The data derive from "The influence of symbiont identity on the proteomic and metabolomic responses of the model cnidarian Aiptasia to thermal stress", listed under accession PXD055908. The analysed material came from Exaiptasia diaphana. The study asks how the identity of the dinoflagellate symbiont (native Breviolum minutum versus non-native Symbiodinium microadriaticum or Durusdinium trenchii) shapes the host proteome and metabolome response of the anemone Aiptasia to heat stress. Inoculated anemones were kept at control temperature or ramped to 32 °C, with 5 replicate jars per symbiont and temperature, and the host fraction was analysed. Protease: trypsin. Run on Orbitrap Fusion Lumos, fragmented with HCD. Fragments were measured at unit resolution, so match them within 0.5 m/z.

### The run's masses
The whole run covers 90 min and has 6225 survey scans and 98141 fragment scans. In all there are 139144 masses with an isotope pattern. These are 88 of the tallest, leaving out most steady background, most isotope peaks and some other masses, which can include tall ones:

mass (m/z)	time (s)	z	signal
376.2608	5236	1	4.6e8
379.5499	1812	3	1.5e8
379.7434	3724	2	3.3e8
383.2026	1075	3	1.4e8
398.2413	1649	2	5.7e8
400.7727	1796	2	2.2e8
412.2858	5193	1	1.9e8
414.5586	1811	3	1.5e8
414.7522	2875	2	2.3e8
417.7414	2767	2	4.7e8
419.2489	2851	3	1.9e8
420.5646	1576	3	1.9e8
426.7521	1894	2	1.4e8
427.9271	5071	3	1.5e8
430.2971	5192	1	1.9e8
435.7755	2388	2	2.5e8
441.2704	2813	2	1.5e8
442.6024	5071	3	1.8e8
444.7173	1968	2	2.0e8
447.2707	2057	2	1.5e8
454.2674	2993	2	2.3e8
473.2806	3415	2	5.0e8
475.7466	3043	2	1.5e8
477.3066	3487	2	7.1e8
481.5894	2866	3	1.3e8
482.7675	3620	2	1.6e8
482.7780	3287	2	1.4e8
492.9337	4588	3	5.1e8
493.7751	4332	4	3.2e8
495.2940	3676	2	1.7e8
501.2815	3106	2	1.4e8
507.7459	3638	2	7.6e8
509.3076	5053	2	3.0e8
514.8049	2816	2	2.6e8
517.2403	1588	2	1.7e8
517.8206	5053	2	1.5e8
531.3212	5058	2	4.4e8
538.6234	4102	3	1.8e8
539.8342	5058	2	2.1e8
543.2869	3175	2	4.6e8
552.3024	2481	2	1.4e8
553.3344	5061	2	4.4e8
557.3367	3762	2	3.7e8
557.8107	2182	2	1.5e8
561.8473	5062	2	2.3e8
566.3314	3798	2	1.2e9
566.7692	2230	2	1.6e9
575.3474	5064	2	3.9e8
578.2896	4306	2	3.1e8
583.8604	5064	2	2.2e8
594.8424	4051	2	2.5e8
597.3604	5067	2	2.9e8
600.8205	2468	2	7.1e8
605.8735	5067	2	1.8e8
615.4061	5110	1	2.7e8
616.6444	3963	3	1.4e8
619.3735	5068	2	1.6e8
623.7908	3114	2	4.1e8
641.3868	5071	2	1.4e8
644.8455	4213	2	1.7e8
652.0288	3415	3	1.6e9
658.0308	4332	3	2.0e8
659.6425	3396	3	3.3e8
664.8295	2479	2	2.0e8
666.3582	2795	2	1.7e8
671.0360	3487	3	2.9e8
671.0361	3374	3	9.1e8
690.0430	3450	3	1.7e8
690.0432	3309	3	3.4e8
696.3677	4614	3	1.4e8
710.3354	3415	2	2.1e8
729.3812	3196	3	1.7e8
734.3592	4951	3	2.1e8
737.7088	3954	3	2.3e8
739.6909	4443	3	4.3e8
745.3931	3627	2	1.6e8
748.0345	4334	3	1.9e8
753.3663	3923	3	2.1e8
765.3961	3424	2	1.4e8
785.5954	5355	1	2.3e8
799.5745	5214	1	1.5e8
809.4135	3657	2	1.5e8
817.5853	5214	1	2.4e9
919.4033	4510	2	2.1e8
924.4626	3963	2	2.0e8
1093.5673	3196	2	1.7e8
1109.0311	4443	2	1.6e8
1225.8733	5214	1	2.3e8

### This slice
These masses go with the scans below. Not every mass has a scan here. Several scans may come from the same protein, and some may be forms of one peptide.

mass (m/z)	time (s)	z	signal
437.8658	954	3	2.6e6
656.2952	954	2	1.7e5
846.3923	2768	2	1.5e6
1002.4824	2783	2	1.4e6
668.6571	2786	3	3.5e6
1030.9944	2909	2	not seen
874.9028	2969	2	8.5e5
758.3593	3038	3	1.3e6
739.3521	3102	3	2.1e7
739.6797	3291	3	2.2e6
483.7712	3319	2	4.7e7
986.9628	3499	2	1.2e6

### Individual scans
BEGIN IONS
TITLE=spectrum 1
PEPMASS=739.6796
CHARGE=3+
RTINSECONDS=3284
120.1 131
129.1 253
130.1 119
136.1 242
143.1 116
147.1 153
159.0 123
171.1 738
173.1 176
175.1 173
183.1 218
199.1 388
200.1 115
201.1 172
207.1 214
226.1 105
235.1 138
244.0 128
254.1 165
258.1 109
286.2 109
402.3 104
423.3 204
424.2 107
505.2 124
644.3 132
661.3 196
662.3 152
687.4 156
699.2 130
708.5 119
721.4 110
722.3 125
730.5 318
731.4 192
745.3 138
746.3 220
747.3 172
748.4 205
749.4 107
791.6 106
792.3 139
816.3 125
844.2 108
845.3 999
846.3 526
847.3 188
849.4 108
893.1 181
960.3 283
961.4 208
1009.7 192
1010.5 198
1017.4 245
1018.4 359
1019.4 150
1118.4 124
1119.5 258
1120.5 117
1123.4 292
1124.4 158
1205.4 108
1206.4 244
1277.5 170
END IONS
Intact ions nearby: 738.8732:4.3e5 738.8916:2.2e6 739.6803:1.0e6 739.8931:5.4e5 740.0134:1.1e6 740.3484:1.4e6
Putative peptide: VVSFSDSN(deam)GTVYDPSGVDKDK, probability 0.90
Protein: Glutamate dehydrogenase (A0A913XDK2)
Fragment ions: 845.3 = y8; 171.1 = a2; 846.3 = y8 isotope; 199.1 = b2; 1123.4 = y10; 960.3 = y9; 129.1 = y1-H2O; 136.1 = Imm-Y; 961.4 = y9 isotope; 748.4 = y7 or y14++; 423.3 = y8++; 661.3 = y6; 893.1 = y17++; 1124.4 = y10 isotope; 147.1 = y1; 792.3 = y15++; 120.1 = Imm-F; 244.0 = y2-H2O; 722.3 = b7; 505.2 = y4; 286.2 = b3; 258.1 = a3; 849.4 = y16++

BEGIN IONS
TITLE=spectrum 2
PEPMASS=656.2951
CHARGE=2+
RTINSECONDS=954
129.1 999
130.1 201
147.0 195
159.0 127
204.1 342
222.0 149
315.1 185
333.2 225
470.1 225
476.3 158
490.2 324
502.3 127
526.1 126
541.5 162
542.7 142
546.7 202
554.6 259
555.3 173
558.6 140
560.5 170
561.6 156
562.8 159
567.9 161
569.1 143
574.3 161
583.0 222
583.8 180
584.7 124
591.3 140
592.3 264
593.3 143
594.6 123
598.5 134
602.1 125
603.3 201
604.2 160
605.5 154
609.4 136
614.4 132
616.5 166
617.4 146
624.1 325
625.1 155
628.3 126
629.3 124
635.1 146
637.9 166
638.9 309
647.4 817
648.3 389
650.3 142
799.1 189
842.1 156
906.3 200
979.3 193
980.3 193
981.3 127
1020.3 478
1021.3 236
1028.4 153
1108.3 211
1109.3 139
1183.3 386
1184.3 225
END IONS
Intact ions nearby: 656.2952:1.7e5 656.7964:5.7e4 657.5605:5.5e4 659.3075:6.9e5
Putative peptide: KYNC(cam)EFHEGK, probability 0.99
Protein: Glutamate dehydrogenase (A0A913XDK2)
Fragment ions: 129.1 = y1-H2O; 647.4 = precursor-H2O++; 1020.3 = y8; 1183.3 = y9; 204.1 = y2; 490.2 = b7++; 592.3 = y9++; 1021.3 = y8 isotope; 470.1 = y4; 1184.3 = y9 isotope; 333.2 = y3; 1108.3 = b8; 906.3 = y7; 147.0 = y1; 979.3 = b7; 842.1 = b6; 1109.3 = b8 isotope

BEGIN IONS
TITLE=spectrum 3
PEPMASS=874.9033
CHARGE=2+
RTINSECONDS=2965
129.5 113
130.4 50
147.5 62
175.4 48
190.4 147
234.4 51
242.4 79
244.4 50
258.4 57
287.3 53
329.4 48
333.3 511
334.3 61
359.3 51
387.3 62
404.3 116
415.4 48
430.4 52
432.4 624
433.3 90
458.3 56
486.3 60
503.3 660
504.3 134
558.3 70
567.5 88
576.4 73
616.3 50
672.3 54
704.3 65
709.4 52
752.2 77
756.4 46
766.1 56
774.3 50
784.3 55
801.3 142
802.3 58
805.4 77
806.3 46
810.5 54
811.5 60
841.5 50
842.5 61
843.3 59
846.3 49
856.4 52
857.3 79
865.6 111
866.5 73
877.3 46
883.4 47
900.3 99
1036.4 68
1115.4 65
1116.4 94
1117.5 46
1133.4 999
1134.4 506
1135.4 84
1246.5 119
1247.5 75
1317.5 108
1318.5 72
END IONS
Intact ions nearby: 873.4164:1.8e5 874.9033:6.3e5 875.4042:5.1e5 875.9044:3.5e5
Putative peptide: (cam)-C(cam)DVALPC(cam)ATQNEVSK, probability 0.60; else C(cam)D(cam)VALPC(cam)ATQNEVSK, probability 0.25
The site of the modification is ambiguous.
Protein: Glutamate dehydrogenase (A0A913XDK2)
Fragment ions (top candidate): 1133.4 = y10; 503.3 = b4; 432.4 = b3; 333.3 = y3; 1134.4 = y10 isotope; 504.3 = b4 isotope; 1246.5 = y11; 404.3 = a3; 865.6 = precursor-H2O++; 1317.5 = y12; 433.3 = b3 isotope; 567.5 = y10++; 805.4 = y7; 1247.5 = y11 isotope; 576.4 = y5; 1318.5 = y12 isotope; 1036.4 = y9; 704.3 = y6; 616.3 = b5; 806.3 = y7 isotope

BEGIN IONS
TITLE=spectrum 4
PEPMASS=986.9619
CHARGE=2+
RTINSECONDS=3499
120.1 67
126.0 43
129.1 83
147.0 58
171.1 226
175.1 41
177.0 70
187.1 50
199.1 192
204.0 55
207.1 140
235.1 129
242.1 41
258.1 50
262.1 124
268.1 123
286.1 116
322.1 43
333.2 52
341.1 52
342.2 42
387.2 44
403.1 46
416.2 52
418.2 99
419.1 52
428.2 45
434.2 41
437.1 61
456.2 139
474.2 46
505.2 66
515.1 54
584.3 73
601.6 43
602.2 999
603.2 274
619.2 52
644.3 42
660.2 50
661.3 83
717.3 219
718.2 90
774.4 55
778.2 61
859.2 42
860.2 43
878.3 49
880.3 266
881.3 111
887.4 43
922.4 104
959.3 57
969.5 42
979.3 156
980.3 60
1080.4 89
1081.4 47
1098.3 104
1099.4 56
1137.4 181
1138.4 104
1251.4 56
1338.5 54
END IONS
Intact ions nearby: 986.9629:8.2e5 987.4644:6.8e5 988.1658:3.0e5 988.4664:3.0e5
Compared with scan 1, this peptide measures about 244.11 Da lighter. Shared peaks include that scan's b2, b3 and y1.
Putative peptide: VVSFSDSNGTVYDPSGVDK, probability 0.99
Protein: Glutamate dehydrogenase (A0A913XDK2)
Fragment ions: 602.2 = y6; 603.2 = y6 isotope; 880.3 = y8; 171.1 = a2; 717.3 = y7; 199.1 = b2; 1137.4 = y11; 979.3 = y9; 262.1 = y2; 268.1 = b3-H2O; 286.1 = b3; 881.3 = y8 isotope; 1138.4 = y11 isotope; 418.2 = y4; 718.2 = y7 isotope; 1080.4 = y10; 129.1 = y1-H2O; 584.3 = y6-H2O; 120.1 = Imm-F; 505.2 = y5; 980.3 = y9 isotope; 147.0 = y1; 1251.4 = y12; 1338.5 = y13; 416.2 = b4-NH3; 258.1 = a3; 1081.4 = y10 isotope

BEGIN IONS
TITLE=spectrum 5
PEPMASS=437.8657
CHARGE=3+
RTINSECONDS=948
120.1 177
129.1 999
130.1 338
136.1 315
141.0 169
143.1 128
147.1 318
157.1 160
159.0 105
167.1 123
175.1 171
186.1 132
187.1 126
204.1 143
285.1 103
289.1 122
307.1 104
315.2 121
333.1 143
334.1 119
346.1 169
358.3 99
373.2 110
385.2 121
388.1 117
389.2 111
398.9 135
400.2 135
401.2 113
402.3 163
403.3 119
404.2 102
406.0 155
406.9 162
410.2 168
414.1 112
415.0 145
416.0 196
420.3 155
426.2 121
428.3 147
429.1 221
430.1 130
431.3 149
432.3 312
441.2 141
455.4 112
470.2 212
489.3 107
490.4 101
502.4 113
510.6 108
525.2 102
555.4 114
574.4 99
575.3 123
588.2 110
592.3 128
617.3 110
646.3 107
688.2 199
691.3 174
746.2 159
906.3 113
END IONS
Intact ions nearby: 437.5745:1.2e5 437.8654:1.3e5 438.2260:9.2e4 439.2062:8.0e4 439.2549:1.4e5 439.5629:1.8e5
Same neutral mass as scan 2, at another charge and at about the same time. Recurring here: scan 2's y1, y2, y3, y4, y7 and y9++.
Putative peptide: KYNC(cam)EFHEGK, probability 0.99
Protein: Glutamate dehydrogenase (A0A913XDK2)
Fragment ions: 129.1 = y1-H2O; 147.1 = y1; 136.1 = Imm-Y; 470.2 = y4; 120.1 = Imm-F; 746.2 = y6; 204.1 = y2; 333.1 = y3; 186.1 = y2-H2O; 592.3 = y9++; 167.1 = y3++; 906.3 = y7; 617.3 = y5; 510.6 = y8++

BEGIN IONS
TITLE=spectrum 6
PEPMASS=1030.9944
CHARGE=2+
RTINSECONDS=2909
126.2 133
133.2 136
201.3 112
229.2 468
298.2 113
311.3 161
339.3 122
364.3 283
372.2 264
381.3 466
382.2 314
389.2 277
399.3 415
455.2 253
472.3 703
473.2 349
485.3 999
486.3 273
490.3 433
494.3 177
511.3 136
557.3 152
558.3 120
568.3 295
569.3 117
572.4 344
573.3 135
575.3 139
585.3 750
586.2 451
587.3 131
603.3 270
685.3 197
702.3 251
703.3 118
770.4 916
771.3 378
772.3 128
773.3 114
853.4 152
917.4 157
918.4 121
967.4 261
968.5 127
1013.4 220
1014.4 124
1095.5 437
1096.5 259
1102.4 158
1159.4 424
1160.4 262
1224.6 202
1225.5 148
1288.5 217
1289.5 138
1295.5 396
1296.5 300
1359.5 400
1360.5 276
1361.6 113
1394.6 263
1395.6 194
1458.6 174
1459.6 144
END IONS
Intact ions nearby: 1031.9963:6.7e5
Putative peptide: (cam)-NGC(cam)TIVAEGANM(ox)PTSPGAIK, probability 0.60
Protein: Glutamate dehydrogenase (A0A913XDK2), if the peptide is right
Fragment ions: 485.3 = y5; 770.4 = y8; 585.3 = b5-H2O; 472.3 = b4-H2O; 229.2 = b2; 490.3 = b4; 1159.4 = y12; 1359.5 = y14; 771.3 = y8 isotope; 572.4 = y6; 389.2 = b3; 1360.5 = y14 isotope; 486.3 = y5 isotope; 603.3 = b5; 372.2 = b3-NH3; 1160.4 = y12 isotope; 702.3 = b6; 1013.4 = b10-NH3 or y10-H2O; 1288.5 = y13; 685.3 = b6-NH3; 1458.6 = y15; 1102.4 = y11; 917.4 = y9; 1459.6 = y15 isotope; 575.3 = a5; 1289.5 = y13 isotope; 573.3 = y6 isotope; 703.3 = b6 isotope; 201.3 = a2

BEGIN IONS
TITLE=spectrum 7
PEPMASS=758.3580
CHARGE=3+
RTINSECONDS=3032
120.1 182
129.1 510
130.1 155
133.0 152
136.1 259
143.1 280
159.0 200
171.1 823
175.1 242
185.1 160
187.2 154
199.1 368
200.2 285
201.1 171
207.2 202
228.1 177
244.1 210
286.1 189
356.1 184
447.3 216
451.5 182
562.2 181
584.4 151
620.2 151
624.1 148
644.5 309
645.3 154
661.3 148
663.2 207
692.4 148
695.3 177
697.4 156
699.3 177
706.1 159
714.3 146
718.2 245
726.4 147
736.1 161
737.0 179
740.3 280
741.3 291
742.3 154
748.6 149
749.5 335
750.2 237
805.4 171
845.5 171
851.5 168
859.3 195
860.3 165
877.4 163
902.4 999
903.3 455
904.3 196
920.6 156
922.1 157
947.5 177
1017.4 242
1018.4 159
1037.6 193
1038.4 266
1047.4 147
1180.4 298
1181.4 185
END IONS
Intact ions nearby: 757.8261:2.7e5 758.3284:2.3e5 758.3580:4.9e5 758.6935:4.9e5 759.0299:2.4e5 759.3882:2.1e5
Putative peptide: VVSFSDSNGTVYDPSGVDKD(cam)K, probability 0.45; else VVSFSDSNGTVYDPSGVDK(cam)DK, probability 0.20; else VVSFSDSNGTVYDPSGVD(cam)KDK, probability 0.10
The site of the modification is ambiguous.
Protein: Glutamate dehydrogenase (A0A913XDK2), if the peptide is right
Fragment ions (top candidate): 902.4 = y8; 171.1 = a2; 129.1 = y1-H2O; 903.3 = y8 isotope; 199.1 = b2; 1180.4 = y10; 1038.4 = y19++; 718.2 = y6; 1017.4 = y9; 447.3 = y3; 286.1 = b3; 1181.4 = y10 isotope; 120.1 = Imm-F; 562.2 = y4; 805.4 = y7; 877.4 = y16++; 1018.4 = y9 isotope; 661.3 = y5

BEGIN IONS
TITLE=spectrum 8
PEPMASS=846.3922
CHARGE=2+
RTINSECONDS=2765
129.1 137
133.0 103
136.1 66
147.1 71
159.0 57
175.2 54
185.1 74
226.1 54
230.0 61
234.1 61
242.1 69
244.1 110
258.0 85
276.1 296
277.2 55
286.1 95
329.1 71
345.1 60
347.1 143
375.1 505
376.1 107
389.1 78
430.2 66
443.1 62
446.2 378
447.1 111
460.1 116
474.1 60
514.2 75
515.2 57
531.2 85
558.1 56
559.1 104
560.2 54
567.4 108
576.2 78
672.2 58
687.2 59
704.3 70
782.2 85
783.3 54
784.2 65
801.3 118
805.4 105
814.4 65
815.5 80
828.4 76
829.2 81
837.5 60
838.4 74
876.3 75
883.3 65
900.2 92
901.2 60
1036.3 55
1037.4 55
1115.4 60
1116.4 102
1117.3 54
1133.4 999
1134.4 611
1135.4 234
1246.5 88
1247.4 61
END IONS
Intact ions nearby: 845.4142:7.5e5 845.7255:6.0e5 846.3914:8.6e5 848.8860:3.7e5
Putative peptide: C(cam)DVALPC(cam)ATQNEVSK, probability 0.98
Protein: Glutamate dehydrogenase (A0A913XDK2)
Fragment ions: 1133.4 = y10; 1134.4 = y10 isotope; 375.1 = b3; 446.2 = b4; 276.1 = b2; 347.1 = a3; 129.1 = y1-H2O; 447.1 = b4 isotope; 567.4 = y10++; 376.1 = b3 isotope; 805.4 = y7; 559.1 = b5; 133.0 = a1; 1116.4 = b10; 1246.5 = y11; 531.2 = a5; 258.0 = b2-H2O; 576.2 = y5; 876.3 = y8; 147.1 = y1; 704.3 = y6; 1247.4 = y11 isotope; 234.1 = y2; 1115.4 = y10-H2O; 837.5 = precursor-H2O++; 687.2 = y6-NH3; 1036.3 = y9; 1117.3 = b10 isotope

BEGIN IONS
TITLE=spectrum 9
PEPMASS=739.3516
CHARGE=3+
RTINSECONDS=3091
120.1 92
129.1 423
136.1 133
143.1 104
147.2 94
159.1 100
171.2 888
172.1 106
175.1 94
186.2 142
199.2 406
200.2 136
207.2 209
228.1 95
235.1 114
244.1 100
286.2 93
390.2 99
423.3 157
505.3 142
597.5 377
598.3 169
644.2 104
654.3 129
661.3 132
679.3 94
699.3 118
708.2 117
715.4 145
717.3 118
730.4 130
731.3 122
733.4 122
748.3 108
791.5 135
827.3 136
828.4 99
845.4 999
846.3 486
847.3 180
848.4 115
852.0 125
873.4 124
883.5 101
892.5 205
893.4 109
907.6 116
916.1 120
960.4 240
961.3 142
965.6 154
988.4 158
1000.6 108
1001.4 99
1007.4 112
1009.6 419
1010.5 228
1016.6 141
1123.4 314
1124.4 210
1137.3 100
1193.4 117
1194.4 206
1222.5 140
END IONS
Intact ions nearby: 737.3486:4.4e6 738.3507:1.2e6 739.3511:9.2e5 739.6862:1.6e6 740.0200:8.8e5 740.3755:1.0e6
Against scan 1, the neutral mass is about 0.98 Da lighter. Recurring here: scan 1's b3, y1, y4, y6, y8, y8++, y9 and y10.
Putative peptide: VVSFSDSNGTVYDPSGVDKDK, probability 0.99
Protein: Glutamate dehydrogenase (A0A913XDK2)
Fragment ions: 845.4 = y8; 171.2 = a2; 846.3 = y8 isotope; 129.1 = y1-H2O; 1009.6 = y19++; 199.2 = b2; 1123.4 = y10; 960.4 = y9; 1124.4 = y10 isotope; 892.5 = y17++; 423.3 = y8++; 961.3 = y9 isotope; 505.3 = y4; 1222.5 = y11; 827.3 = y8-H2O; 791.5 = y15++; 136.1 = Imm-Y; 661.3 = y6; 733.4 = precursor-H2O+++; 748.3 = y7; 644.2 = y6-NH3 or y18+++; 883.5 = y17-H2O++; 390.2 = y3; 147.2 = y1; 286.2 = b3; 120.1 = Imm-F

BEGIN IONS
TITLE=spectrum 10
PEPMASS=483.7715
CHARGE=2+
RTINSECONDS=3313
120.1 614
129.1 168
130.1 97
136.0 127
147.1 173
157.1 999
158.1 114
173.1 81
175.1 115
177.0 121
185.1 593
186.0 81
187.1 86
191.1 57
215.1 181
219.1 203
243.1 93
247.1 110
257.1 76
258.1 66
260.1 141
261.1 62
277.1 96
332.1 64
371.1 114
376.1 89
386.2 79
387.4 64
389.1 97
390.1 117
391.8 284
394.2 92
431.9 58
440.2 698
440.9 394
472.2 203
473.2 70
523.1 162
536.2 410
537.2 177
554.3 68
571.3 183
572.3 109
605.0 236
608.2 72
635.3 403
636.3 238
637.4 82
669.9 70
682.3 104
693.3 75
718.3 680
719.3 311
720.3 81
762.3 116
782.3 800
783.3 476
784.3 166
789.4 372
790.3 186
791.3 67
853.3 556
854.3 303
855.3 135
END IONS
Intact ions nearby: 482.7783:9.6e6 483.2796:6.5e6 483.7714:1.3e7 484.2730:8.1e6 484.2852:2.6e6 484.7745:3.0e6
Putative peptide: LAFVM(ox)ELK, probability 0.99
Protein: Glutamate dehydrogenase (A0A913XDK2)
Fragment ions: 157.1 = a2; 782.3 = y6; 120.1 = Imm-F; 185.1 = b2; 853.3 = y7; 783.3 = y6 isotope; 536.2 = y4; 635.3 = y5; 854.3 = y7 isotope; 391.8 = y6++; 537.2 = y4 isotope; 147.1 = y1; 129.1 = y1-H2O; 260.1 = y2; 389.1 = y3; 243.1 = y2-NH3; 332.1 = b3

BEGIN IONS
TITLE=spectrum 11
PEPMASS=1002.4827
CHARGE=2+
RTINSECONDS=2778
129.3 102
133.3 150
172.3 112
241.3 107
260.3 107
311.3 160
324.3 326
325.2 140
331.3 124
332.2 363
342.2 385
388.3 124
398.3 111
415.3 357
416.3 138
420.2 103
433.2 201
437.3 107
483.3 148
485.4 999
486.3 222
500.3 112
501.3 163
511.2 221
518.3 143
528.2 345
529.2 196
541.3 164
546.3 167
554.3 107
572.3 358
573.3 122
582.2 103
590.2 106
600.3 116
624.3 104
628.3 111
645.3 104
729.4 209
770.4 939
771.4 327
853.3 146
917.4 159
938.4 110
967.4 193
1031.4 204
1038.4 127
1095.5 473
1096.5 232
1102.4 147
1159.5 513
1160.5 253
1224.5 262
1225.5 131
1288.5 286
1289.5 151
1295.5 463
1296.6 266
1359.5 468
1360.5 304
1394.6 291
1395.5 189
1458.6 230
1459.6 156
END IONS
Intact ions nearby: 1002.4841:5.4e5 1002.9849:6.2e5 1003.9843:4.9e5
Putative peptide: NGC(cam)TIVAEGANM(ox)PTSPGAIK, probability 0.99
Protein: Glutamate dehydrogenase (A0A913XDK2)
Fragment ions: 485.4 = y5; 770.4 = y8; 1159.5 = y12; 1359.5 = y14; 572.3 = y6; 528.2 = b5-H2O; 771.4 = y8 isotope; 1360.5 = y14 isotope; 1288.5 = y13; 1160.5 = y12 isotope; 1458.6 = y15; 486.3 = y5 isotope; 1031.4 = y10; 433.2 = b4; 546.3 = b5; 917.4 = y9; 1459.6 = y15 isotope; 1289.5 = y13 isotope; 1102.4 = y11; 388.3 = y4; 573.3 = y6 isotope; 628.3 = b6-NH3; 554.3 = y6-H2O; 645.3 = b6

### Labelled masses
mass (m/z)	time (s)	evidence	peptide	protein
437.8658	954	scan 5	KYNC(cam)EFHEGK	Glutamate dehydrogenase (A0A913XDK2)
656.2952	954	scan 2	KYNC(cam)EFHEGK	Glutamate dehydrogenase (A0A913XDK2)
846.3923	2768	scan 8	C(cam)DVALPC(cam)ATQNEVSK	Glutamate dehydrogenase (A0A913XDK2)
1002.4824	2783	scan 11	NGC(cam)TIVAEGANM(ox)PTSPGAIK	Glutamate dehydrogenase (A0A913XDK2)
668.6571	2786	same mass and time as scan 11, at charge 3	NGC(cam)TIVAEGANM(ox)PTSPGAIK	Glutamate dehydrogenase (A0A913XDK2)
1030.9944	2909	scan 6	(cam)-NGC(cam)TIVAEGANM(ox)PTSPGAIK (uncertain)	Glutamate dehydrogenase (A0A913XDK2), if the peptide is right
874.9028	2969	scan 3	(cam)-C(cam)DVALPC(cam)ATQNEVSK (site uncertain)	Glutamate dehydrogenase (A0A913XDK2)
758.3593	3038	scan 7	VVSFSDSNGTVYDPSGVDKD(cam)K (only a guess)	Glutamate dehydrogenase (A0A913XDK2), if the peptide is right
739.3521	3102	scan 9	VVSFSDSNGTVYDPSGVDKDK	Glutamate dehydrogenase (A0A913XDK2)
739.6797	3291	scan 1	VVSFSDSN(deam)GTVYDPSGVDKDK	Glutamate dehydrogenase (A0A913XDK2)
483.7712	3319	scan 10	LAFVM(ox)ELK	Glutamate dehydrogenase (A0A913XDK2)
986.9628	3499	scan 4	VVSFSDSNGTVYDPSGVDK	Glutamate dehydrogenase (A0A913XDK2)

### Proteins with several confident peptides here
- Scans 1, 2, 3, 4, 5, 8, 9, 10 and 11: 6 peptides of Glutamate dehydrogenase (A0A913XDK2). These scans cover residues 260-288, 301-310, 317-331 and 340-359 of its 450 residues. Scans 6 and 7 may belong here too.